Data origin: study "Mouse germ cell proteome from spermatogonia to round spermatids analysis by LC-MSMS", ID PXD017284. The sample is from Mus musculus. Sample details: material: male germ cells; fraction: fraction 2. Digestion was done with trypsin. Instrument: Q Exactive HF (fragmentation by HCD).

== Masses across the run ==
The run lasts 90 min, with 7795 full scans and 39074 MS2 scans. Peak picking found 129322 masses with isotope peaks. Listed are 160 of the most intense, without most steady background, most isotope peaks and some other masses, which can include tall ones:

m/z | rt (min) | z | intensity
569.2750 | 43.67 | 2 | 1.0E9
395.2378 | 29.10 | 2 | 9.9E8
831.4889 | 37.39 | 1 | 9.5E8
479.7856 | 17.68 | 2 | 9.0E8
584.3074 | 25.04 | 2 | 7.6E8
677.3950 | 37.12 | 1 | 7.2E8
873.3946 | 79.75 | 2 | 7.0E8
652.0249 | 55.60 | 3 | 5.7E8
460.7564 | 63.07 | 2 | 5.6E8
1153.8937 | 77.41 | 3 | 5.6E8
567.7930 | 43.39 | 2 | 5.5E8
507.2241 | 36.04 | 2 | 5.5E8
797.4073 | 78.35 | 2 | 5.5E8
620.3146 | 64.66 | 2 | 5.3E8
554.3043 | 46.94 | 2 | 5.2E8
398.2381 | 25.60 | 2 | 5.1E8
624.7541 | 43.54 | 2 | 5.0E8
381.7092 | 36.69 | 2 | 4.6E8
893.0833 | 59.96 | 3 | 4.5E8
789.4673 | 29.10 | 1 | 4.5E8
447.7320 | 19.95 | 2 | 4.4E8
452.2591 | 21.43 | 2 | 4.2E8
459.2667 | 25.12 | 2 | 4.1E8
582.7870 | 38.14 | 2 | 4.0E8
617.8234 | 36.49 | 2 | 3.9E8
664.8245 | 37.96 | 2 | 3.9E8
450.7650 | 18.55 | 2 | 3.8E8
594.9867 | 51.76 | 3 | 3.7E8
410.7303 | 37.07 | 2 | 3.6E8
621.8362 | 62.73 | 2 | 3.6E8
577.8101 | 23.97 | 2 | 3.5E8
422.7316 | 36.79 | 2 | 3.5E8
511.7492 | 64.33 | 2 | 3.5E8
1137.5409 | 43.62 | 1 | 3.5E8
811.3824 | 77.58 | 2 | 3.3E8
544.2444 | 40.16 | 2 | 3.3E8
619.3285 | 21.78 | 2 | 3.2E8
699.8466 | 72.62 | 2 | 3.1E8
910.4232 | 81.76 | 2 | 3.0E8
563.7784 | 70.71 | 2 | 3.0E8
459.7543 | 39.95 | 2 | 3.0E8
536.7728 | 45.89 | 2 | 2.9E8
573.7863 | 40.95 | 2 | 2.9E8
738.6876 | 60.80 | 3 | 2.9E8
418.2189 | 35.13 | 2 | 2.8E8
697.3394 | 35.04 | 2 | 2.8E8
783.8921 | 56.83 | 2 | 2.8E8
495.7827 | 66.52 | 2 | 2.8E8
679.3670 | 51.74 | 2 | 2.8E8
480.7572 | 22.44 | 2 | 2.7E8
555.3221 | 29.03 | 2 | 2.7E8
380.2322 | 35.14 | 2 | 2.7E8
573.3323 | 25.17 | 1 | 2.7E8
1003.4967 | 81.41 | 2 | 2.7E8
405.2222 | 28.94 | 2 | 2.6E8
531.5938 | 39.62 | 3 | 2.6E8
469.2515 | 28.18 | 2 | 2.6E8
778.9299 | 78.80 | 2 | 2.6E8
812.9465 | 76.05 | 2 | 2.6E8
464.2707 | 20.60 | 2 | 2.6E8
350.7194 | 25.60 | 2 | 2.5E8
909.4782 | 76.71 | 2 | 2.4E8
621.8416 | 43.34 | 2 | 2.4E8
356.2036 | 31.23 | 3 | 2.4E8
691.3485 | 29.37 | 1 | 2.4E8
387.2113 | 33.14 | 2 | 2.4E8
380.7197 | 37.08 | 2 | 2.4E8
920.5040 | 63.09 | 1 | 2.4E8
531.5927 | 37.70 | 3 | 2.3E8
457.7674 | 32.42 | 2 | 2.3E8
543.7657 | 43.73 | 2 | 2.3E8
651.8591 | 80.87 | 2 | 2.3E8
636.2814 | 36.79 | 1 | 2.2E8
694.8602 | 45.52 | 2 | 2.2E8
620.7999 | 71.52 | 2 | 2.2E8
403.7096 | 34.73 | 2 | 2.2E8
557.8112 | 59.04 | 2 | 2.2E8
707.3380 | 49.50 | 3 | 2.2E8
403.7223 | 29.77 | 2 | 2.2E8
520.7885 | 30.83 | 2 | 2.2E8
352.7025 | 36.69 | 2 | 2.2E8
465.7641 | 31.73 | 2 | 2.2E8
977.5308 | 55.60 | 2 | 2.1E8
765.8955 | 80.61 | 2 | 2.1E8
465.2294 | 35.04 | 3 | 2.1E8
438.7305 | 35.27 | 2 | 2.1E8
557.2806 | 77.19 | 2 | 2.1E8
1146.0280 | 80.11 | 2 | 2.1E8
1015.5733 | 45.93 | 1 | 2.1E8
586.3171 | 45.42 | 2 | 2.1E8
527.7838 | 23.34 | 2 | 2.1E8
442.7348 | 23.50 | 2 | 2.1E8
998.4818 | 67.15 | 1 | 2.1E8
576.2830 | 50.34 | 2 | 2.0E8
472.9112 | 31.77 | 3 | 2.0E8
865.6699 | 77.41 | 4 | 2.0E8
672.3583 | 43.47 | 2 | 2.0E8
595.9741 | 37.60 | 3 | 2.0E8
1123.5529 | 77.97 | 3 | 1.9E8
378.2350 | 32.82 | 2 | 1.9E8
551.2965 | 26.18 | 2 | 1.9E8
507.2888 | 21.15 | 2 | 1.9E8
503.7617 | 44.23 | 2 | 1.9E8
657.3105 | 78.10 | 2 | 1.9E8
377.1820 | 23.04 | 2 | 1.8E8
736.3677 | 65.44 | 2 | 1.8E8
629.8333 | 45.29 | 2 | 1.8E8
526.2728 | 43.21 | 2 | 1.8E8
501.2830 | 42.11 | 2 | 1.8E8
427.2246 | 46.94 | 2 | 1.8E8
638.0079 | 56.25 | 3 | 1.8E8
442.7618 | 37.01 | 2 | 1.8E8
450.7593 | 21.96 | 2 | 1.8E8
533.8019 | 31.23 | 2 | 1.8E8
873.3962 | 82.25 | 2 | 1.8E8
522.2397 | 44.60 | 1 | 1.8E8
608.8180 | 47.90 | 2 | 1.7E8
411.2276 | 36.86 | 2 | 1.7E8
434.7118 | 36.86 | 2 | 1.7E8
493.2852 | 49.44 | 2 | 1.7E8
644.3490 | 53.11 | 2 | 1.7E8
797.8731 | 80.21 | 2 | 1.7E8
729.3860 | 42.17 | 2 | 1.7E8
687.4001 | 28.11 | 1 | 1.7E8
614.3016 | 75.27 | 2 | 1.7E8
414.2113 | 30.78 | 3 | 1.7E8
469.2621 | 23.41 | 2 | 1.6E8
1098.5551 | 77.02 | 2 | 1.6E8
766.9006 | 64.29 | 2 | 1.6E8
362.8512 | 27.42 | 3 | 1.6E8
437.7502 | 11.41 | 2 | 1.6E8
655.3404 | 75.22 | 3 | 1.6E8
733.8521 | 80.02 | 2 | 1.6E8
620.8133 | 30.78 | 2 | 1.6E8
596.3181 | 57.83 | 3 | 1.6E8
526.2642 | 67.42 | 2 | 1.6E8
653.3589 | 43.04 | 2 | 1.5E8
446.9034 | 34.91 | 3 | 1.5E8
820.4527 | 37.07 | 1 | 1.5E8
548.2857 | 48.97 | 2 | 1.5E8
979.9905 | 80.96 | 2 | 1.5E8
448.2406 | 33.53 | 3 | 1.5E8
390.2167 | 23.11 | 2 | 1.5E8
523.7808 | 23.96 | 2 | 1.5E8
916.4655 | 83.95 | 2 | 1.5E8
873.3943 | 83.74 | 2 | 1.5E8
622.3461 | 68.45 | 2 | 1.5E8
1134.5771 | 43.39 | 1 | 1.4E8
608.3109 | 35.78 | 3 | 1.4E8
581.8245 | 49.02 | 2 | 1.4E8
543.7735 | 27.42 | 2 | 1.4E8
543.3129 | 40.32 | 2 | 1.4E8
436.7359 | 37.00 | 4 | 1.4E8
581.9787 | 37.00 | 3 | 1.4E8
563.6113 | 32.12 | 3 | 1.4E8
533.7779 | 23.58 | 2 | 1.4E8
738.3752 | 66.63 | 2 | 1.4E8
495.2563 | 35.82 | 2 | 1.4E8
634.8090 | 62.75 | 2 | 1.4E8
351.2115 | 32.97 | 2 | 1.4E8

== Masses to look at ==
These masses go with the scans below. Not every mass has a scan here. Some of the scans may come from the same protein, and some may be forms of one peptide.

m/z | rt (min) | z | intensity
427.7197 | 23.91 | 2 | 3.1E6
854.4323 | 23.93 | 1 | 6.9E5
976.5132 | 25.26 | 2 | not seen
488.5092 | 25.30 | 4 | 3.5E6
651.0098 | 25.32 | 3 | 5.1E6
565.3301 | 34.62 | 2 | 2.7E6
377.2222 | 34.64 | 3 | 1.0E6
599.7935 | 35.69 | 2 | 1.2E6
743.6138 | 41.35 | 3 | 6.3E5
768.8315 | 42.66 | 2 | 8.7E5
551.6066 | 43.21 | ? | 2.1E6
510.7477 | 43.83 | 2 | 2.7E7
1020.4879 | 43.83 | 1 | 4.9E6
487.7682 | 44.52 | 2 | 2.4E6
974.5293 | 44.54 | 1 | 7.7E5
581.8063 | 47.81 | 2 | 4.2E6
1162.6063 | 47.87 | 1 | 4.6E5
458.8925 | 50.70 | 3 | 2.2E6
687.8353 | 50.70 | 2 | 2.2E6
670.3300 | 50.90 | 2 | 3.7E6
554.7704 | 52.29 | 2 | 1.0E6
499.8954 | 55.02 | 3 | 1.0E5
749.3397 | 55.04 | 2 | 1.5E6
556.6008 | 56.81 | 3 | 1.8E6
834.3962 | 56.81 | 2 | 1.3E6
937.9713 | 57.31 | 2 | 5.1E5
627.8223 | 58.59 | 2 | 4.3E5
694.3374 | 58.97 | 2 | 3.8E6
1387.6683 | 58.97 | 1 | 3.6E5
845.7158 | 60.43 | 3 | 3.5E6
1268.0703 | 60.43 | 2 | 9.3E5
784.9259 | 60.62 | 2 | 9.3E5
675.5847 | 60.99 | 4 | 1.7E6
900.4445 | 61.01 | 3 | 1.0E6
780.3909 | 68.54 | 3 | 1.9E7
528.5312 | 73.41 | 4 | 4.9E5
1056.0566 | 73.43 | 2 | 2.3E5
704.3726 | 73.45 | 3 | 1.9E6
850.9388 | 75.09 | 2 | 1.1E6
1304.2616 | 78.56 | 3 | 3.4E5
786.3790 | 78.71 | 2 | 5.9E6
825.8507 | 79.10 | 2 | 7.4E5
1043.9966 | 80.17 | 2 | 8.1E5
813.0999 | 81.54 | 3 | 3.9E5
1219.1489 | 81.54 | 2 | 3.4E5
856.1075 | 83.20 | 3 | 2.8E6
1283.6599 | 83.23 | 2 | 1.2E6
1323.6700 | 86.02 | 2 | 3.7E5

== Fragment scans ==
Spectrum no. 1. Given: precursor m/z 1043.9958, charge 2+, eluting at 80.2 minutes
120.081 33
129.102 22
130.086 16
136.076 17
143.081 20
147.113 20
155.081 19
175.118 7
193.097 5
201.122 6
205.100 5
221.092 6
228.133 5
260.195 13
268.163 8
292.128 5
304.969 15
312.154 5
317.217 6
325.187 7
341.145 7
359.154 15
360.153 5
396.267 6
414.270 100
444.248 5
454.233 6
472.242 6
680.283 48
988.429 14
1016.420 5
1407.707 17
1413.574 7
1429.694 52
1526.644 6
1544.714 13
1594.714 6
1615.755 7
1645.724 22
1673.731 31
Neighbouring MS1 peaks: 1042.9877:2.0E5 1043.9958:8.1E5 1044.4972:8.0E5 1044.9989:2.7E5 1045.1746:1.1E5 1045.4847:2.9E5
Suggested sequence: AAESLADPTEYENLFPGLK + a sodium ion in place of a proton (+21.982 Da) (site open) (fairly high, 90%)
Peak assignments: immonium F (120.081), y1-H2O (129.102), y1-NH3 (130.086), immonium Y (136.076), b2 (143.081), y1 (147.113), PG internal (155.081), SL internal (201.122), NL internal (228.133), y2 (260.195), PGL internal (268.163), y3 (317.217), b4-H2O (341.145), b4 (359.154), y4 (414.270), b5-H2O (454.233), b5 (472.242), b7 (680.283), y12 (1407.707), b13 (1413.574), b14 (1526.644), y13 (1544.714), y14 (1615.755), a15 (1645.724), b15 (1673.731)

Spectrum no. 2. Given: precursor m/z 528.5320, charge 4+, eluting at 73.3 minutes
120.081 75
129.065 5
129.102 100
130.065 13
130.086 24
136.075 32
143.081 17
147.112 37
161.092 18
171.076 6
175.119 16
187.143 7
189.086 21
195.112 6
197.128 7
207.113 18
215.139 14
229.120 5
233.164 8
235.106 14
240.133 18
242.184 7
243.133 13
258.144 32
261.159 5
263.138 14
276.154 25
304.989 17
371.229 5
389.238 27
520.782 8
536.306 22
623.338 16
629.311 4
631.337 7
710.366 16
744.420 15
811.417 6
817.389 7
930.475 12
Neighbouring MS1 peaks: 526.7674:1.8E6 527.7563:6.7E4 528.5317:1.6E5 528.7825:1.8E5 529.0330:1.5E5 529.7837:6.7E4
Suggested sequence: STLKEEEIKEITSSFLEK (high, 99%)
Peak assignments: immonium F (120.081), y1-H2O (129.102), y1-NH3 (130.086), y1 (147.112), a2 (161.092), b2-H2O (171.076), TL-CO internal (187.143), b2 (189.086), TL-H2O internal (197.128), SF-CO internal (207.113), TL internal (215.139), FL-CO internal (233.164), SF internal (235.106), LK internal (242.184), EI internal (243.133), y2-H2O (258.144), FL internal (261.159), y2 (276.154), y3-H2O (371.229), y3 (389.238), b9-H2O++ (520.782), y4 (536.306), y5 (623.338), y6 (710.366), y7 (811.417), b7 (817.389), b8 (930.475)

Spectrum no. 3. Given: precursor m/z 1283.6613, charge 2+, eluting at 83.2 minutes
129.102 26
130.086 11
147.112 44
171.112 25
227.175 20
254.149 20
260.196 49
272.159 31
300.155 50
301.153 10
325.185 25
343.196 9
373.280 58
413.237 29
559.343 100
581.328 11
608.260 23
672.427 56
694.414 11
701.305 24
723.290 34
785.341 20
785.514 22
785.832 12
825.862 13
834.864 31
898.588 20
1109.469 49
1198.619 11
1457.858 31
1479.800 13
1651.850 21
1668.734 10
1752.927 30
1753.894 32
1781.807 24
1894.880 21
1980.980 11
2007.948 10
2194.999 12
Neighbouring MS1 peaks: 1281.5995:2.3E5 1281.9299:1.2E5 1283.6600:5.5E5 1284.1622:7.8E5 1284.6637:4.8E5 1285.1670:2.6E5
Suggested sequence: VATAQDDITGDGTTSNVLIIGELLK, carrying a sodium ion in place of a proton (+21.982 Da) at an undetermined site (fairly high, 90%)
Peak assignments: y1-H2O (129.102), y1-NH3 (130.086), y1 (147.112), b2 (171.112), LI internal (227.175), b3-H2O (254.149), y2 (260.196), b3 (272.159), IGE internal (300.155), b4-H2O (325.185), b4 (343.196), y3 (373.280), IIGE internal (413.237), y5 (559.343), y6 (672.427), b7 (701.305), y7 (785.514), y8 (898.588), b11 (1109.469), y23++ (1198.619), y14 (1457.858), b17 (1668.734), y17 (1752.927), b18 (1781.807), b19 (1894.880)

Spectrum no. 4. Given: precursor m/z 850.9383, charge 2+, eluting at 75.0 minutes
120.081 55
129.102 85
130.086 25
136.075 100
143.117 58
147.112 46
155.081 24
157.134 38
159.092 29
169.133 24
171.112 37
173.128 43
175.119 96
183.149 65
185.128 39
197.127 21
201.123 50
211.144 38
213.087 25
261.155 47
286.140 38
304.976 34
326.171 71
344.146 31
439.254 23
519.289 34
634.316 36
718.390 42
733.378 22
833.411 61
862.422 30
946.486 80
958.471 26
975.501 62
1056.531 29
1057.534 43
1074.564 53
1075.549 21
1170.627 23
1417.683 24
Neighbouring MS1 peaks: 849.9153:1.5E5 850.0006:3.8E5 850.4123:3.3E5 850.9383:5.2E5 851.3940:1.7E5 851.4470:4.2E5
Suggested sequence: GILDDLQLDSSAQAVR (fairly high, 90%)
Peak assignments: a2 (143.117), b2 (171.112), y1 (175.119), LDD internal (344.146), y7 (718.390), y8 (833.411), y9 (946.486), y10-H2O (1056.531), y10-NH3 (1057.534), y10 (1074.564), y11-NH3 (1170.627), y13 (1417.683)

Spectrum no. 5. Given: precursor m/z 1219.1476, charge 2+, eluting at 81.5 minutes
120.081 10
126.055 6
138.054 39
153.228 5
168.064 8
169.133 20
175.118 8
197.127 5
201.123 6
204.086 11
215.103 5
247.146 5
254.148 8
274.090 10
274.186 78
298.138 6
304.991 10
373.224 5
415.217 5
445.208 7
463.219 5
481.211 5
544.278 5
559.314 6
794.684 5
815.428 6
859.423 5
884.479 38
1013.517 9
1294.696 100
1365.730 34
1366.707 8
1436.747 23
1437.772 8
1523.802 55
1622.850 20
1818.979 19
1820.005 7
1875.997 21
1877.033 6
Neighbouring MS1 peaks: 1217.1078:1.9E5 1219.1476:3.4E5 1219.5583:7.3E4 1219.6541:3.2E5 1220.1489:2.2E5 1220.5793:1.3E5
Suggested sequence: VDVTFGPVVSAAPALEPEVLGDVR (high, 99%)
Peak assignments: immonium F (120.081), PV-CO internal (169.133), y1 (175.118), PV internal (197.127), VT internal (201.123), b2 (215.103), GPV internal (254.148), y2 (274.186), b4 (415.217), DVTF internal (463.219), b5-H2O (544.278), y5 (559.314), b8 (815.428), y8 (884.479), y9 (1013.517), y12 (1294.696), y13 (1365.730), y14 (1436.747), y15 (1523.802), y16 (1622.850), y18 (1818.979), y19 (1875.997)

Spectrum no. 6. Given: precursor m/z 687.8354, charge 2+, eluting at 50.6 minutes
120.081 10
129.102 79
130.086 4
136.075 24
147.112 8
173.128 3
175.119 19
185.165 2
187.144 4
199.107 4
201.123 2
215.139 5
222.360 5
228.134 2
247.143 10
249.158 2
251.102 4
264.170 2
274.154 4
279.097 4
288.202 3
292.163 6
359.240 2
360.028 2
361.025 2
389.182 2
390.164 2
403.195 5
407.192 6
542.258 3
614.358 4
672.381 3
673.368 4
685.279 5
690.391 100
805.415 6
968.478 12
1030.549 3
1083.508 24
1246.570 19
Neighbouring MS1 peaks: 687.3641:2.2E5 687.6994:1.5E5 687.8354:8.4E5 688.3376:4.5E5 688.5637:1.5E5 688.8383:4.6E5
Suggested sequence: KYDYDPSFAIR (high, 99%)
Peak assignments: immonium F (120.081), immonium Y (136.075), y1 (175.119), YD-CO internal (251.102), a2 (264.170), b2-H2O (274.154), YD internal (279.097), y2 (288.202), b2 (292.163), y3 (359.240), b3-H2O (389.182), b3-NH3 (390.164), PSFA internal (403.195), b3 (407.192), y9++ (542.258), y6-H2O (672.381), y6-NH3 (673.368), b5 (685.279), y6 (690.391), y7 (805.415), y8 (968.478), y9 (1083.508), y10 (1246.570)

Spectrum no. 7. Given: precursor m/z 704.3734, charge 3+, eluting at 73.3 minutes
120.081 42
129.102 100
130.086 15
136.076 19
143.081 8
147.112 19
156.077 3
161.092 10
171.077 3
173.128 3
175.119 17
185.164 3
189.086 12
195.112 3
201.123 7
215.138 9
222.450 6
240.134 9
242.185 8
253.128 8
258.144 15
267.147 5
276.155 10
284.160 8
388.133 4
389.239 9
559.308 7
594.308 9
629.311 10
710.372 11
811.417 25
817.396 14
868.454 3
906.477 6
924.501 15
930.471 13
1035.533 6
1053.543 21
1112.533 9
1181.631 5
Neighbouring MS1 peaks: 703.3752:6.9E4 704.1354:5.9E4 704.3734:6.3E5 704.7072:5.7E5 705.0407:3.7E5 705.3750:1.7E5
The same neutral mass as scan 2, in a different charge state and at about the same time. Recurring here: scan 2's b2, b7, b8, y1, y2, y3, y6 and y7.
Suggested sequence: STLKEEEIKEITSSFLEK (high, 99%)
Peak assignments: immonium F (120.081), y1-H2O (129.102), y1-NH3 (130.086), y1 (147.112), a2 (161.092), b2-H2O (171.077), b2 (189.086), TL internal (215.138), LK internal (242.185), y2-H2O (258.144), y2 (276.155), b3-H2O (284.160), EEE internal (388.133), y3 (389.239), b5 (559.308), b10++ (594.308), y6 (710.372), y7 (811.417), b7 (817.396), y8 (924.501), b8 (930.471), y9-H2O (1035.533), y9 (1053.543), y10 (1181.631)

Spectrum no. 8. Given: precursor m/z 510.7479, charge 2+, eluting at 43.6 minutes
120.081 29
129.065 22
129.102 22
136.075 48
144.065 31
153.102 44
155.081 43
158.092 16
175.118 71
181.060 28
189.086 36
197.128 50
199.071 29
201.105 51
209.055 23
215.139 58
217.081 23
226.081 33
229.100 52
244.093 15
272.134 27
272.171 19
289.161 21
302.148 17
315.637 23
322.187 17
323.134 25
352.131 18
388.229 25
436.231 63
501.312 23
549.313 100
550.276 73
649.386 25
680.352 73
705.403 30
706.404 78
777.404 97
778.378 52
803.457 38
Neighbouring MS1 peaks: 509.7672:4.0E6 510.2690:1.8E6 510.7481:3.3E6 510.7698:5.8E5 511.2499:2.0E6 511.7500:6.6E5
Suggested sequence: ENPMIFNR (high, 99%)
Peak assignments: immonium F (120.081), y1-NH3 (158.092), y1 (175.118), b2-H2O (226.081), b2 (244.093), y2-NH3 (272.134), y2 (289.161), b3-H2O (323.134), y3 (436.231), y4 (549.313), y5 (680.352), y6 (777.404)

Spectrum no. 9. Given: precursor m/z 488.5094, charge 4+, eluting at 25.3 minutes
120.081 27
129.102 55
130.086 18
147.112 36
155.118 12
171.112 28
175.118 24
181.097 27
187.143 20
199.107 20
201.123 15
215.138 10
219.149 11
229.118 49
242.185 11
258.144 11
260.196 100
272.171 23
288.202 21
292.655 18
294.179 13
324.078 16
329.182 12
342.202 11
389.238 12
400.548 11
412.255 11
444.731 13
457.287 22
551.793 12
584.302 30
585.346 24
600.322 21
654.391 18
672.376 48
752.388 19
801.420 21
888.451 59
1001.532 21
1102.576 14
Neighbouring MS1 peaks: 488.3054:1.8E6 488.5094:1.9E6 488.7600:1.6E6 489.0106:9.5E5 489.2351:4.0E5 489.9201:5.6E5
Suggested sequence: KESAAPPAPTLSESGAGKPR (high, 99%)
Peak assignments: PT-CO internal (171.112), y1 (175.118), PT-H2O internal (181.097), TL-CO internal (187.143), PT internal (199.107), LS internal (201.123), TL internal (215.138), b2 (258.144), y2 (272.171), b6++ (292.655), y12+++ (400.548), y9++ (444.731), y4 (457.287), y11++ (551.793), b6 (584.302), y6 (585.346), y12++ (600.322), y7 (672.376), b8 (752.388), y8 (801.420), y9 (888.451), y10 (1001.532), y11 (1102.576)

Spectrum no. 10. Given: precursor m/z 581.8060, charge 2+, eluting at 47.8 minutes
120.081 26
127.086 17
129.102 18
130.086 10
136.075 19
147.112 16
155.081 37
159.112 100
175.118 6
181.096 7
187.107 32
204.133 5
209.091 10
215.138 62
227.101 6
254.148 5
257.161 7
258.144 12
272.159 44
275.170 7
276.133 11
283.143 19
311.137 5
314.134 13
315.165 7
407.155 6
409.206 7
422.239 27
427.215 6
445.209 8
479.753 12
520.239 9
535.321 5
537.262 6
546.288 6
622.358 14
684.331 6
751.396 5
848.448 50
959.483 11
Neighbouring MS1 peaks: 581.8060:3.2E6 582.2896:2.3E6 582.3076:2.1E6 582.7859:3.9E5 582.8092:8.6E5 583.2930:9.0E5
Suggested sequence: SVQPESIFQK (high, 99%)
Peak assignments: immonium F (120.081), y1-H2O (129.102), y1-NH3 (130.086), y1 (147.112), a2 (159.112), b2 (187.107), PE-H2O internal (209.091), PE internal (227.101), y2-H2O (257.161), y2-NH3 (258.144), y2 (275.170), FQ internal (276.133), PES internal (314.134), b3 (315.165), y3 (422.239), PESI internal (427.215), y8-H2O++ (479.753), y4 (535.321), y5 (622.358), y6 (751.396), y7 (848.448), y8-NH3 (959.483)

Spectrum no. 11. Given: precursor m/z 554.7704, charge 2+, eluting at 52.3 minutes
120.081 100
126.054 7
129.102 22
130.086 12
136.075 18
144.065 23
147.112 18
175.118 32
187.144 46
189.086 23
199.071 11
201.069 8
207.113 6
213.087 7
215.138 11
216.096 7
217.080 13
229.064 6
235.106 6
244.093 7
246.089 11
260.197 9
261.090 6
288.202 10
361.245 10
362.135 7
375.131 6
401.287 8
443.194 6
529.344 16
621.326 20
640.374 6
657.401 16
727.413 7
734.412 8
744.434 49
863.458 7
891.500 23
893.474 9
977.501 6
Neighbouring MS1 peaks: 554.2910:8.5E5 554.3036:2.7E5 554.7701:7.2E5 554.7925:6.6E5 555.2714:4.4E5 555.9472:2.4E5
Suggested sequence: MNEIMETLK (high, 99%)
Peak assignments: y1-H2O (129.102), y1-NH3 (130.086), y1 (147.112), b2-NH3 (229.064), b2 (246.089), y2 (260.197), y3 (361.245), b3 (375.131), y5 (621.326), y6 (734.412), y7 (863.458), y8 (977.501)
Probable second peptide in the scan: DTFSQQILR (2+), giving y1 (175.118), b2 (217.080), y2 (288.202), y3 (401.287), y4 (529.344), y5 (657.401), y6 (744.434), y7 (891.500)

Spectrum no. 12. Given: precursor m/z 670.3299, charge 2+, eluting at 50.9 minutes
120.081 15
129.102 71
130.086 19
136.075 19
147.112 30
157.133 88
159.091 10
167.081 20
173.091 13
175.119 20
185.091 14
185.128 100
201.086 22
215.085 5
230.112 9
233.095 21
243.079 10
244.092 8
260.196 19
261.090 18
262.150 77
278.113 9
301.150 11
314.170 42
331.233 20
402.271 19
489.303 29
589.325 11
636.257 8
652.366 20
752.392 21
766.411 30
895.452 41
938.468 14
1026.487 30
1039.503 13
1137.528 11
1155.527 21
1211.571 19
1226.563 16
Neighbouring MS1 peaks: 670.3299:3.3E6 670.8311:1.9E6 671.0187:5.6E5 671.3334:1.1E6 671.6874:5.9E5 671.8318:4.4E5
Suggested sequence: LAEMENYSAALK (high, 99%)
Peak assignments: y1-H2O (129.102), y1-NH3 (130.086), immonium Y (136.075), y1 (147.112), a2 (157.133), AE-CO internal (173.091), b2 (185.128), AE internal (201.086), SAA internal (230.112), EM-CO internal (233.095), EM-H2O internal (243.079), EN internal (244.092), y2 (260.196), EM internal (261.090), NY internal (278.113), b3 (314.170), y3 (331.233), y4 (402.271), y5 (489.303), y6 (652.366), y7 (766.411), y8 (895.452), y9 (1026.487), y10-H2O (1137.528), y10 (1155.527), y11 (1226.563)

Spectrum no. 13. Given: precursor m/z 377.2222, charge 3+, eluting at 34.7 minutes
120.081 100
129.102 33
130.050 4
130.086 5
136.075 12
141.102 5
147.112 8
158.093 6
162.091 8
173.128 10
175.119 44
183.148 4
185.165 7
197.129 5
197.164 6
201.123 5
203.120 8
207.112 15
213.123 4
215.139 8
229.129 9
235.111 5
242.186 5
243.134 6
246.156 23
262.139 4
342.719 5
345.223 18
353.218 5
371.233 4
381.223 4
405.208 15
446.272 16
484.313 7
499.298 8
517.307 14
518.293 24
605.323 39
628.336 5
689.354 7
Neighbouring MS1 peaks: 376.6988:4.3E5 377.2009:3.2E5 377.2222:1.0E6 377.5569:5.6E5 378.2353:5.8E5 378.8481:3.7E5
Suggested sequence: KLELEATVAR (high, 99%)
Peak assignments: y1-NH3 (158.093), y1 (175.119), y2-NH3 (229.129), b2 (242.186), y2 (246.156), y3 (345.223), b3-H2O (353.218), y4 (446.272), b4 (484.313), y5-H2O (499.298), y5 (517.307), y6-H2O (628.336)

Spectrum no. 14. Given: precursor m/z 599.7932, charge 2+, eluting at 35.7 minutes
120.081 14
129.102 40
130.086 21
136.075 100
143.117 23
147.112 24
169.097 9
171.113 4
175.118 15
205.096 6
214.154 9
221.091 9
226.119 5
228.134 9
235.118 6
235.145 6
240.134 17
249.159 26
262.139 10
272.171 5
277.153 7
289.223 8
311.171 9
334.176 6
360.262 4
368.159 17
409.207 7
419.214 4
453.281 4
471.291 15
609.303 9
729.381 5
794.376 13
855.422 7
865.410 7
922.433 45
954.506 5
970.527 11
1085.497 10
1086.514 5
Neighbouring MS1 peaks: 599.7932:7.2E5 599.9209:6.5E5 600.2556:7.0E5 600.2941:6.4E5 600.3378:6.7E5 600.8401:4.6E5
Suggested sequence: IYGAGQSFAER (high, 99%)
Peak assignments: immonium F (120.081), immonium Y (136.075), y1 (175.118), YG internal (221.091), a2 (249.159), b2 (277.153), b3 (334.176), y5 (609.303), y7 (794.376), y8 (865.410), y9 (922.433), y10 (1085.497)

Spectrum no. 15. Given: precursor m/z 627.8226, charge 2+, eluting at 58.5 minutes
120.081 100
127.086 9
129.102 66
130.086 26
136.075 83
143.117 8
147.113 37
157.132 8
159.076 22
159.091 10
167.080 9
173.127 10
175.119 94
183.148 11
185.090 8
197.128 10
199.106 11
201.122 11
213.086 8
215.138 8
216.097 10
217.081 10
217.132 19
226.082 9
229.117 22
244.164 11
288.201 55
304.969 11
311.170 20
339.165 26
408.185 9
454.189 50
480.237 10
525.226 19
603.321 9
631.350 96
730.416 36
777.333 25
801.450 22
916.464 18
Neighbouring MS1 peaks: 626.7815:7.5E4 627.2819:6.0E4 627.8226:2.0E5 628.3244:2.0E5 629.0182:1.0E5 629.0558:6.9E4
Suggested sequence: (-17.03)-QNLDAVSQQLR (high, 99%)
Peak assignments: y1 (175.119), LD-CO internal (201.122), SQ internal (216.097), b2 (226.082), LD internal (229.117), y2 (288.201), a3 (311.170), b3 (339.165), b4 (454.189), b5 (525.226), y5 (631.350), y6 (730.416), y7 (801.450), y8 (916.464)

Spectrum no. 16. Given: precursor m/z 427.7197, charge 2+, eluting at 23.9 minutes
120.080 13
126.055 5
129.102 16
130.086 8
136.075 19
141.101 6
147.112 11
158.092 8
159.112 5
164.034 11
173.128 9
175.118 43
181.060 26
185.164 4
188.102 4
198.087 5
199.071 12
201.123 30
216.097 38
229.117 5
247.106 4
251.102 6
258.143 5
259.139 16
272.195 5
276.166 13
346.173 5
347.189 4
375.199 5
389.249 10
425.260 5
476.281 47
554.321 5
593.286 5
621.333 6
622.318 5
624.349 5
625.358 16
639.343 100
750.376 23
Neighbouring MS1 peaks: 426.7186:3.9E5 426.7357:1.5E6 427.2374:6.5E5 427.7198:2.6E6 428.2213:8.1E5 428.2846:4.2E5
Suggested sequence: SQYSLTR (high, 99%)
Peak assignments: immonium Y (136.075), y1-NH3 (158.092), SL-CO internal (173.128), y1 (175.118), a2 (188.102), b2-H2O (198.087), b2-NH3 (199.071), SL internal (201.123), b2 (216.097), YS internal (251.102), y2-NH3 (259.139), y2 (276.166), y6-H2O++ (375.199), y3 (389.249), y4 (476.281), y5-H2O (621.333), y5-NH3 (622.318), y5 (639.343), y6-NH3 (750.376)

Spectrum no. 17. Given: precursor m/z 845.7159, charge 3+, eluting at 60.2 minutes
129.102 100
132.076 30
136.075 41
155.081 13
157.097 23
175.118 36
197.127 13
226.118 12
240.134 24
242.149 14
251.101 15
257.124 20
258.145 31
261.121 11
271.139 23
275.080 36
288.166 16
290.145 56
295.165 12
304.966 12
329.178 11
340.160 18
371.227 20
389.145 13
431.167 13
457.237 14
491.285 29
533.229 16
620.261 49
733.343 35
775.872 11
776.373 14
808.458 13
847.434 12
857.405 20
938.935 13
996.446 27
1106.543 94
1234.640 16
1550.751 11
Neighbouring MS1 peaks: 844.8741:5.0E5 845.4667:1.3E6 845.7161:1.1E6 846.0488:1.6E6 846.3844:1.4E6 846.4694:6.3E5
Suggested sequence: GVNC(+57.02)IDYYSGGDKPYLISGADDR (high, 99%)
Peak assignments: a2 (129.102), immonium Y (136.075), b2 (157.097), y1 (175.118), ISG-H2O internal (240.134), YS internal (251.101), ISG internal (258.145), PY internal (261.121), b3 (271.139), NC(+57.02) internal (275.080), y2 (290.145), ISGA internal (329.178), LISG internal (371.227), C(+57.02)ID internal (389.145), b4 (431.167), y5 (533.229), y6 (620.261), y7 (733.343), y15++ (775.872), y15++ M+1 (776.373), y16++ (857.405), y17++ (938.935), y18++ (996.446), y10 (1106.543), y11 (1234.640), y15 (1550.751)

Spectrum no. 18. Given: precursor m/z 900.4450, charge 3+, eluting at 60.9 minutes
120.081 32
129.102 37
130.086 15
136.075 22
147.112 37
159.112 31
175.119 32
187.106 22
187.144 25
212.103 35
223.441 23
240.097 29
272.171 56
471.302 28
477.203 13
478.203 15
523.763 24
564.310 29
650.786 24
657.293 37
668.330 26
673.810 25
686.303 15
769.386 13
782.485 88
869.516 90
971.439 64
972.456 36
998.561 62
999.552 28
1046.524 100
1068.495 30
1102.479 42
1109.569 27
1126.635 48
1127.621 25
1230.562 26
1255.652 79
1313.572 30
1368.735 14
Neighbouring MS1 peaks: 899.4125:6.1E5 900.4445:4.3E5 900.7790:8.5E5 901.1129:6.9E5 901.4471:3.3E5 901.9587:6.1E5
Suggested sequence: SGISHSVTSDMQTIEQESPTLAKPR (high, 99%)
Peak assignments: SV-CO internal (159.112), y1 (175.119), SV internal (187.106), y2 (272.171), y4 (471.302), b13-H2O++ (657.293), b7 (668.330), b8 (769.386), y7 (782.485), y8 (869.516), b10 (971.439), y9 (998.561), b11 (1102.479), y11 (1255.652), b13-H2O (1313.572), y12 (1368.735)

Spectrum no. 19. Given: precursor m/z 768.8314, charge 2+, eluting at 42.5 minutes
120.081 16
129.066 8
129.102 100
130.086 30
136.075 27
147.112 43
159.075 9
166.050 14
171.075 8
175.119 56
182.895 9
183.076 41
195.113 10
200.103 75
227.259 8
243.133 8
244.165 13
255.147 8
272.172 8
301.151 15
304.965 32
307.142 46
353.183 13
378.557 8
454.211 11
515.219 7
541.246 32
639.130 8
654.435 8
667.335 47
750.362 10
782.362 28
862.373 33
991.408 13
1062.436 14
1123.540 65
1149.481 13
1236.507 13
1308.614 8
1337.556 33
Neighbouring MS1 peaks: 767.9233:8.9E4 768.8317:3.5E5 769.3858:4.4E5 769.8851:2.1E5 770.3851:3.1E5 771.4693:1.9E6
Suggested sequence: AQTSSAESSFSFC(+57.02)K (high, 99%)
Peak assignments: immonium F (120.081), y1-H2O (129.102), y1-NH3 (130.086), y1 (147.112), SA internal (159.075), b2-NH3 (183.076), b2 (200.103), b3 (301.151), y2 (307.142), y3 (454.211), y4 (541.246), y7 (862.373), y8 (991.408), y9 (1062.436), y10 (1149.481), y11 (1236.507), y12 (1337.556)

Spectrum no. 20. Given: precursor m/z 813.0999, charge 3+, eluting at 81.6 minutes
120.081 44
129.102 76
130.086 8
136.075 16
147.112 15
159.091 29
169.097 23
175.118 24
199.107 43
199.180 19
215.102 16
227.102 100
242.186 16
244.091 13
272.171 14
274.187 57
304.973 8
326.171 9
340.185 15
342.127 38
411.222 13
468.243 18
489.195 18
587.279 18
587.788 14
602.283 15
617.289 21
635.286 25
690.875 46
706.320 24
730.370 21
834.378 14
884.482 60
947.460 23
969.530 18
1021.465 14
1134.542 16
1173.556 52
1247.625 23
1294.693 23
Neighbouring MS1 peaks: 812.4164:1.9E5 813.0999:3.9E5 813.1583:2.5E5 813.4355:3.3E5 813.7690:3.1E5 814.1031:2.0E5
The same neutral mass as scan 5, at another charge and at about the same time. The peaks in common include scan 5's b2, y1, y2, y8 and y12.
Suggested sequence: VDVTFGPVVSAAPALEPEVLGDVR (low, 60%)
Peak assignments: immonium F (120.081), y1 (175.118), b2 (215.102), y2 (274.187), PEV internal (326.171), LEP internal (340.185), PALE internal (411.222), y8 (884.482), y12 (1294.693)

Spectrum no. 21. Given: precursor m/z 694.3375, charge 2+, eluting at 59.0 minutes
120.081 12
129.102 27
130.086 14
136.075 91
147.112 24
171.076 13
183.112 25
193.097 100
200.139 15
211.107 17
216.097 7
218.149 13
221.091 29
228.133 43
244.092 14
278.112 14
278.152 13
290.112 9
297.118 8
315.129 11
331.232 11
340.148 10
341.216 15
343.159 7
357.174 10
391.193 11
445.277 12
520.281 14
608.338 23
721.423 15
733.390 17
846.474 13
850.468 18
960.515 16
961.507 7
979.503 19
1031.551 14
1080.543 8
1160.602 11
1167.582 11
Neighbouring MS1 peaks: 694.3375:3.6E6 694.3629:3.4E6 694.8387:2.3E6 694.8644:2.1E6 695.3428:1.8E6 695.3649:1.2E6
Suggested sequence: GYSTEEIYNLAK (high, 99%)
Peak assignments: y1-H2O (129.102), y1-NH3 (130.086), immonium Y (136.075), y1 (147.112), a2 (193.097), y2-H2O (200.139), y2 (218.149), b2 (221.091), NL internal (228.133), YN internal (278.112), b3-H2O (290.112), y3 (331.232), IYN internal (391.193), y4 (445.277), y5 (608.338), y6 (721.423), y7 (850.468), y8-H2O (961.507), y8 (979.503), y9 (1080.543), y10 (1167.582)

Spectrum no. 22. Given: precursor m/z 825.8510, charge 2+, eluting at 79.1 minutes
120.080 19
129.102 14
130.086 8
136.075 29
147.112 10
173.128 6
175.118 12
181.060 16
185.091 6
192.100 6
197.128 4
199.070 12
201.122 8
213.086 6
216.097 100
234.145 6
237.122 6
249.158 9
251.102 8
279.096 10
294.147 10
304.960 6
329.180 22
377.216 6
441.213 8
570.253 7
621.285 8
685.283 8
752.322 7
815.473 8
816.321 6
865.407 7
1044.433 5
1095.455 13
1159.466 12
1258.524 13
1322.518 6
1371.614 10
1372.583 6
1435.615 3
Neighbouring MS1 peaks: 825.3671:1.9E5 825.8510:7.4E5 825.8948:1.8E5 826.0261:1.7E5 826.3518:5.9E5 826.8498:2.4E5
Suggested sequence: SQLYDDLMDEFM(+15.99)K (high, 99%)
Peak assignments: immonium F (120.080), y1-H2O (129.102), y1-NH3 (130.086), immonium Y (136.075), y1 (147.112), b2-NH3 (199.070), b2 (216.097), YD-CO internal (251.102), YD internal (279.096), y2 (294.147), b3 (329.180), y3-CH4SO (377.216), y3 (441.213), y4 (570.253), y5-CH4SO (621.285), y5 (685.283), y6-CH4SO (752.322), y6 (816.321), y7-CH4SO (865.407), y8 (1044.433), y9-CH4SO (1095.455), y9 (1159.466), y10-CH4SO (1258.524), y10 (1322.518), y11-CH4SO (1371.614), y11 (1435.615)

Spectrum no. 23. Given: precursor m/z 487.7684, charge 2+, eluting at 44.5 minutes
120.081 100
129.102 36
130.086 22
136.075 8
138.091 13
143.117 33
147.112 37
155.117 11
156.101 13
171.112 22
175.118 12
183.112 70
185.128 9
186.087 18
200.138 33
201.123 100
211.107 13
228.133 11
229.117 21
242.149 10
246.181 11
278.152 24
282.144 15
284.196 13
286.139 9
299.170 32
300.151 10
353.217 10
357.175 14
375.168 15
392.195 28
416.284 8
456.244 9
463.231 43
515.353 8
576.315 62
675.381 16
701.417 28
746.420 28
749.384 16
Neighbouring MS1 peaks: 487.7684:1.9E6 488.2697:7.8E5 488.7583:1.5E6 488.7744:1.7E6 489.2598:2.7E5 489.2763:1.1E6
Suggested sequence: EVAVLANMK (high, 99%)
Peak assignments: y1-H2O (129.102), y1-NH3 (130.086), VA-CO internal (143.117), y1 (147.112), VA internal (171.112), LA internal (185.128), AN internal (186.087), a2 (201.123), b2-H2O (211.107), b2 (229.117), y2 (278.152), b3-H2O (282.144), AVL internal (284.196), LAN internal (299.170), b3 (300.151), y3-NH3 (375.168), y3 (392.195), y4 (463.231), y5 (576.315), y6 (675.381), y7 (746.420)

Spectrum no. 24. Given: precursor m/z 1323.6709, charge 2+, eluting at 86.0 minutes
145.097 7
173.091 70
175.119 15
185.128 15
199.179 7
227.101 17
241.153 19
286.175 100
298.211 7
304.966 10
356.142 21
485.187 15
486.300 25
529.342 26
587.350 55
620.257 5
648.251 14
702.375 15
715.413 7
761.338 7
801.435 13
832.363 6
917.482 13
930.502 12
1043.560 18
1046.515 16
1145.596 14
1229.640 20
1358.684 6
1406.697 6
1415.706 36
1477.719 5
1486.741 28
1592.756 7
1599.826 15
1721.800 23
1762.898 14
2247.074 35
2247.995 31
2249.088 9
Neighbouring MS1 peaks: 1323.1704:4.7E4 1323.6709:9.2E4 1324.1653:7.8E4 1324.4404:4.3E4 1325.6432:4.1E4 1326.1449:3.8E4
Suggested sequence: TALIPEEEYLAGEWLEVDTPLTR as its M+1 isotope (high, 99%)
Peak assignments: a2 (145.097), b2 (173.091), y1 (175.119), AL internal (185.128), PE internal (227.101), b3 (286.175), ALI internal (298.211), PEE internal (356.142), PEEE internal (485.187), y4 (486.300), y5 (587.350), PEEEY internal (648.251), y6 (702.375), y7 (801.435), y9 (1043.560), b9 (1046.515), y10 (1229.640), y11 (1358.684), y12 (1415.706), y13 (1486.741), y14 (1599.826), y15 (1762.898), y19 (2247.074)

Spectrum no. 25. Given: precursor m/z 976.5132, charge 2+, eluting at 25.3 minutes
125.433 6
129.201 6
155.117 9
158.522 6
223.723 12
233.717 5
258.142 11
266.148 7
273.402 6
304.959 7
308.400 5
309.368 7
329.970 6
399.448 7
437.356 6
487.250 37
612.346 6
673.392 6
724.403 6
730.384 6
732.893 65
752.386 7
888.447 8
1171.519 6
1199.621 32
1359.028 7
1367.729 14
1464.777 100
Suggested sequence: KESAAPPAPTLSESGAGKPR as its M+1 isotope (fairly high, 90%)
Peak assignments: b2 (258.142), APP internal (266.148), b5 (487.250), y15++ (732.893), b8 (752.386), y9 (888.447), y12 (1199.621), y14 (1367.729), y15 (1464.777)

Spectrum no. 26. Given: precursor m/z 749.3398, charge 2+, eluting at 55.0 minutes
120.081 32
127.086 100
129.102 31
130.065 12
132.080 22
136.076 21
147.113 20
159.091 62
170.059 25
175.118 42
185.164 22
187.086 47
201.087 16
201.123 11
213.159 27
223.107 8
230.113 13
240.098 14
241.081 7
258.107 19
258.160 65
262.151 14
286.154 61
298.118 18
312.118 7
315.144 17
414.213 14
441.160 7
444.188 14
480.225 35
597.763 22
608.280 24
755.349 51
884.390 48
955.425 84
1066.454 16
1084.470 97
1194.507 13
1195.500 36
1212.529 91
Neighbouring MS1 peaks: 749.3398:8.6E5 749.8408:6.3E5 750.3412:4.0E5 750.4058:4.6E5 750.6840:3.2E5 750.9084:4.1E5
Suggested sequence: VWQEAEFQSMSR (high, 99%)
Peak assignments: immonium F (120.081), immonium W (159.091), y1 (175.118), EA internal (201.087), QE-CO internal (230.113), QE-H2O internal (240.098), QE internal (258.107), a2 (258.160), y2 (262.151), b2 (286.154), WQ internal (315.144), b3 (414.213), WQE internal (444.188), y4 (480.225), y10-H2O++ (597.763), y5 (608.280), y6 (755.349), y7 (884.390), y8 (955.425), y9-H2O (1066.454), y9 (1084.470), y10-NH3 (1195.500), y10 (1212.529)

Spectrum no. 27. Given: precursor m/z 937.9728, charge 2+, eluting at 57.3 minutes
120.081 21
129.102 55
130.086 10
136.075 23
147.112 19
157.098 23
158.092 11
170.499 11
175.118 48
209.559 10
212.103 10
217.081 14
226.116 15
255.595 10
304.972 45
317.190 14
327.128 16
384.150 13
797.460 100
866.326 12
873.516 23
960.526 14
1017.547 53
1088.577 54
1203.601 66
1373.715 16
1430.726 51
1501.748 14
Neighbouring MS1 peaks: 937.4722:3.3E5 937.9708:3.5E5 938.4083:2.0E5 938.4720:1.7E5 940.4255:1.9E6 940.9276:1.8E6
Suggested sequence: VGSEAGGLDAGYPQLAAAAR as its M+1 isotope (high, 99%)
Peak assignments: a2 (129.102), immonium Y (136.075), b2 (157.098), y1-NH3 (158.092), y1 (175.118), SE internal (217.081), b3-H2O (226.116), y3 (317.190), y8 (797.460), y9 (960.526), y10 (1017.547), y11 (1088.577), y12 (1203.601), y14 (1373.715), y15 (1430.726), y16 (1501.748)

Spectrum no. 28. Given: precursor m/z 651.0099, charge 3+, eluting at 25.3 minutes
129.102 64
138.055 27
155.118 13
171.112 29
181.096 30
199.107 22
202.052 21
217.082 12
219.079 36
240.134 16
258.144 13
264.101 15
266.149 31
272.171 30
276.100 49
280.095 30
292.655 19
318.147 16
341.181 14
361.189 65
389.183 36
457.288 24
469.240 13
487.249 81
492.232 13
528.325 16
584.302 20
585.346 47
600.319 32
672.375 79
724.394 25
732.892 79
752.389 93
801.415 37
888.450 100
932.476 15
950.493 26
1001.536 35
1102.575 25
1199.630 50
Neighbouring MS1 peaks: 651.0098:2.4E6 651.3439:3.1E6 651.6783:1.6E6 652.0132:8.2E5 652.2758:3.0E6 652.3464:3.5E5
The same neutral mass as scan 9, at another charge and at about the same time. The peaks in common include scan 9's y4, y6, y7, y8, y9, y10, y11 and y12++.
Suggested sequence: KESAAPPAPTLSESGAGKPR (high, 99%)
Peak assignments: PT-CO internal (171.112), PT-H2O internal (181.096), PT internal (199.107), ES internal (217.082), b2-H2O (240.134), b2 (258.144), APP internal (266.149), y2 (272.171), b6++ (292.655), b7++ (341.181), y4 (457.288), b5-H2O (469.240), b5 (487.249), y5 (528.325), b6 (584.302), y6 (585.346), y12++ (600.319), y7 (672.375), a8 (724.394), y15++ (732.892), b8 (752.389), y8 (801.415), y9 (888.450), b10-H2O (932.476), b10 (950.493), y10 (1001.536), y11 (1102.575), y12 (1199.630)

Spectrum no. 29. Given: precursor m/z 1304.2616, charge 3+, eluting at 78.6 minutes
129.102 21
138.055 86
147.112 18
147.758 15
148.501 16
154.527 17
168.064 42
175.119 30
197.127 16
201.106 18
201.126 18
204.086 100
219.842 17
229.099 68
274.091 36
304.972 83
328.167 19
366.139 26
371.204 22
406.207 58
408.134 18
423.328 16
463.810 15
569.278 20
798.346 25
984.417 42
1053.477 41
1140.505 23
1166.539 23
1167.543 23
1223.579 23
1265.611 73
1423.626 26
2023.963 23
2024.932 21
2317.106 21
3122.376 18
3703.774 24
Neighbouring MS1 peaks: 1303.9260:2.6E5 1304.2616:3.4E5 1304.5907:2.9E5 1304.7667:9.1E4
Suggested sequence: VQAEHSESGQLVGVDLSTGEPM(+15.99)VAAEMGVWDNYC(+57.02)VK as its M+2 isotope (low, 50%); VQAEHSESGQLVGVDLSTGEPMVAAEM(+15.99)GVWDNYC(+57.02)VK as its M+2 isotope (low, 40%)
Localization is not certain.
Peak assignments for the leading candidate: y1-H2O (129.102), y1 (147.112), y3 (406.207), y4 (569.278), y6 (798.346), y7 (984.417), b10 (1053.477), y9 (1140.505), b11 (1166.539), b11 M+1 (1167.543), b12 (1265.611), b20 (2023.963)

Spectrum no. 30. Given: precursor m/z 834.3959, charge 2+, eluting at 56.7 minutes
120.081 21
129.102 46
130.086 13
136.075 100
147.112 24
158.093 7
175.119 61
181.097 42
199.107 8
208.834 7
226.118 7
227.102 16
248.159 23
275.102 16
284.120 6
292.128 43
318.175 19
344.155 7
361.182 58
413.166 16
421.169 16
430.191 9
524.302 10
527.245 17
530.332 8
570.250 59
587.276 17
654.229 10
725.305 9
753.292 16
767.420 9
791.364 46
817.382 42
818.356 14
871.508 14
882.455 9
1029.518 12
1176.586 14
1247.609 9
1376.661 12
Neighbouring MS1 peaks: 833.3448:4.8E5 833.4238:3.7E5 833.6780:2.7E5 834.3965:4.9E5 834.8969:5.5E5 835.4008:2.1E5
Suggested sequence: YQEAFFDKDYITK (high, 99%)
Peak assignments: immonium F (120.081), y1-H2O (129.102), y1-NH3 (130.086), immonium Y (136.075), y1 (147.112), y2 (248.159), b2-NH3 (275.102), b2 (292.128), b3 (421.169), y4 (524.302), y6 (767.420), y7 (882.455), y8 (1029.518), y9 (1176.586), y10 (1247.609), y11 (1376.661)

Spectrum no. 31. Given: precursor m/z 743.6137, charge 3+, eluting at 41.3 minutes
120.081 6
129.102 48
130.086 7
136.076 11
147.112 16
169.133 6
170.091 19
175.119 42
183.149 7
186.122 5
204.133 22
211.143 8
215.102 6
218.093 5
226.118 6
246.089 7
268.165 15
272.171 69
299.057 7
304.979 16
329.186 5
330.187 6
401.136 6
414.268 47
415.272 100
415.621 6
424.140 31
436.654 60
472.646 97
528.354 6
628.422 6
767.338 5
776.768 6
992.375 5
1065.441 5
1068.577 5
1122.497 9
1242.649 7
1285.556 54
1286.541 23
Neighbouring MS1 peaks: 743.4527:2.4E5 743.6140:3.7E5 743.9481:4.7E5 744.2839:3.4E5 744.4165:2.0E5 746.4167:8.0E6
Suggested sequence: unidentified

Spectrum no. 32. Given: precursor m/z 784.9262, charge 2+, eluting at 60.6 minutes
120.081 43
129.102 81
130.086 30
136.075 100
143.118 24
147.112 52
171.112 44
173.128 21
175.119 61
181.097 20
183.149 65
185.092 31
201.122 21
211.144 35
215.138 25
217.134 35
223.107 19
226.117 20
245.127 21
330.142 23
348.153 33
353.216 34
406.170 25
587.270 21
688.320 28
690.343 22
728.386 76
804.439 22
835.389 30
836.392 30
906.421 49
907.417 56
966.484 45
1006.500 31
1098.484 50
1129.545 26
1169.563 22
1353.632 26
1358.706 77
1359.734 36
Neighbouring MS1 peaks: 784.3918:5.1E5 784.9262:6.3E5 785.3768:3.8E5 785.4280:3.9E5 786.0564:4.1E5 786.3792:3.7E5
Suggested sequence: LPPAGETVTESLNLK (fairly high, 90%)
Peak assignments: y1-H2O (129.102), y1-NH3 (130.086), y1 (147.112), a2 (183.149), b2 (211.144), PAG internal (226.117), y14++ (728.386), y7 (804.439), y13 (1358.706)

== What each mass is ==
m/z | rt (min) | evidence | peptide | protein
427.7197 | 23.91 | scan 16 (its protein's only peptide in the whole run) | SQYSLTR | Ube2q1 (rests on one peptide)
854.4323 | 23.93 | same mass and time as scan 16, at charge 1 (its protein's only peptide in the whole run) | SQYSLTR | Ube2q1 (rests on one peptide)
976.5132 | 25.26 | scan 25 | KESAAPPAPTLSESGAGKPR as its M+1 isotope | Upf3a
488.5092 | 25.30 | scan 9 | KESAAPPAPTLSESGAGKPR | Upf3a
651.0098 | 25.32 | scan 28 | KESAAPPAPTLSESGAGKPR | Upf3a
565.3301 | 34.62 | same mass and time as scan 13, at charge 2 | KLELEATVAR | Haus5
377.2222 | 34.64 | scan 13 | KLELEATVAR | Haus5
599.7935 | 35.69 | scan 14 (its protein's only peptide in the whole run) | IYGAGQSFAER | Polg (rests on one peptide)
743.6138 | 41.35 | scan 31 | unknown | -
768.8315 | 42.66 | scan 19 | AQTSSAESSFSFC(+57.02)K | Mad1l1
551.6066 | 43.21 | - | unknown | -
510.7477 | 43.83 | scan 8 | ENPMIFNR | Dock3
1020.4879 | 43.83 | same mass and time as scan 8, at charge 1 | ENPMIFNR | Dock3
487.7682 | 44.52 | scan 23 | EVAVLANMK | Nek1
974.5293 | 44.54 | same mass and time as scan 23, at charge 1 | EVAVLANMK | Nek1
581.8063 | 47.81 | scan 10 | SVQPESIFQK | Nek1
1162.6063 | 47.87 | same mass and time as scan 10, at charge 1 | SVQPESIFQK | Nek1
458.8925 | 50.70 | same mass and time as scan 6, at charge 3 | KYDYDPSFAIR | Nt5dc2
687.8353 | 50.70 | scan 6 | KYDYDPSFAIR | Nt5dc2
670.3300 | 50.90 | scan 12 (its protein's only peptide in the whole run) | LAEMENYSAALK | Tonsl (rests on one peptide)
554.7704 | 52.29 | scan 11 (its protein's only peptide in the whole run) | MNEIMETLK | Bccip (rests on one peptide)
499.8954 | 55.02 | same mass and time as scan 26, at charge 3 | VWQEAEFQSMSR | Cep350
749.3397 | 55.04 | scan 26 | VWQEAEFQSMSR | Cep350
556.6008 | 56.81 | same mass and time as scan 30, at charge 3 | YQEAFFDKDYITK | Dock3
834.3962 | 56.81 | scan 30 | YQEAFFDKDYITK | Dock3
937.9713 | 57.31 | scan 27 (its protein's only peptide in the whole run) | VGSEAGGLDAGYPQLAAAAR as its M+1 isotope | Mtrf1l (rests on one peptide)
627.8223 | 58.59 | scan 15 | (-17.03)-QNLDAVSQQLR | Mad1l1
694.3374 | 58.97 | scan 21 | GYSTEEIYNLAK | Znf638
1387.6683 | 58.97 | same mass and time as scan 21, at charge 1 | GYSTEEIYNLAK | Znf638
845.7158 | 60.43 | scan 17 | GVNC(+57.02)IDYYSGGDKPYLISGADDR | Copb2
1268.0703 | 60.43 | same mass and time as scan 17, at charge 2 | GVNC(+57.02)IDYYSGGDKPYLISGADDR | Copb2
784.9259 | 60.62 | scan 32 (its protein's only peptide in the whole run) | LPPAGETVTESLNLK | Ccdc86 (rests on one peptide)
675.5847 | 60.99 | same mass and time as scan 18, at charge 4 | SGISHSVTSDMQTIEQESPTLAKPR | Arfgap3
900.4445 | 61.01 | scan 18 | SGISHSVTSDMQTIEQESPTLAKPR | Arfgap3
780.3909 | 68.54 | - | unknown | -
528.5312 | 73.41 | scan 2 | STLKEEEIKEITSSFLEK | Hmmr
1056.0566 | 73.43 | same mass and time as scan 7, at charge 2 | STLKEEEIKEITSSFLEK | Hmmr
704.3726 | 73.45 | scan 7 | STLKEEEIKEITSSFLEK | Hmmr
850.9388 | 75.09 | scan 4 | GILDDLQLDSSAQAVR | Cep350
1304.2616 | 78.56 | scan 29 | VQAEHSESGQLVGVDLSTGEPM(+15.99)VAAEMGVWDNYC(+57.02)VK as its M+2 isotope (site uncertain) | Cct6a
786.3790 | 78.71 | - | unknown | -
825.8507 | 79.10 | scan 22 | SQLYDDLMDEFM(+15.99)K | Me2
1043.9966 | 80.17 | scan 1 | AAESLADPTEYENLFPGLK plus a sodium ion in place of a proton (+21.982 Da), site not determined | Copb2
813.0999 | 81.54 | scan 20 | VDVTFGPVVSAAPALEPEVLGDVR (uncertain) | Haus5, if the peptide is right
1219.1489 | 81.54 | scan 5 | VDVTFGPVVSAAPALEPEVLGDVR | Haus5
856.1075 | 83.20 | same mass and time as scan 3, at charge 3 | VATAQDDITGDGTTSNVLIIGELLK with a sodium ion in place of a proton (+21.982 Da); the site is not settled | Cct6a
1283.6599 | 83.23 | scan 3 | VATAQDDITGDGTTSNVLIIGELLK, carrying a sodium ion in place of a proton (+21.982 Da) at an undetermined site | Cct6a
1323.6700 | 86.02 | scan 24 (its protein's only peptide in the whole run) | TALIPEEEYLAGEWLEVDTPLTR as its M+1 isotope | Tonsl (rests on one peptide)

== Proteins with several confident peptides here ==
- Scans 1 and 17: 2 peptides of Coatomer subunit beta' (Copb2, O55029). These scans cover residues 187-209 and 784-802 of its 905 residues.
- Scans 3 and 29: 2 peptides of T-complex protein 1 subunit zeta (Cct6a, P80317). These scans cover residues 80-104 and 466-501 of its 531 residues.
- Scans 4 and 26: 2 peptides of Centrosome-associated protein 350 (Cep350, E9Q309). These scans cover residues 350-361 and 526-541 of its 3095 residues.
- Scans 5 and 13: 2 peptides of HAUS augmin-like complex subunit 5 (Haus5, Q9D786). These scans cover residues 77-86 and 166-189 of its 619 residues. Scan 20 may belong here too.
- Scans 8 and 30: 2 peptides of Dedicator of cytokinesis protein 3 (Dock3, Q8CIQ7). These scans cover residues 394-401 and 1556-1568 of its 2027 residues.
- Scans 10 and 23: 2 peptides of Serine/threonine-protein kinase Nek1 (Nek1, P51954). These scans cover residues 51-59 and 928-937 of its 1203 residues.
- Scans 12 and 24: 2 peptides of Tonsoku-like protein (Tonsl, Q6NZL6). These scans cover residues 77-88 and 822-844 of its 1363 residues.
- Scans 15 and 19: 2 peptides of Mitotic spindle assembly checkpoint protein MAD1 (Mad1l1, Q9WTX8). These scans cover residues 136-146 and 482-495 of its 717 residues.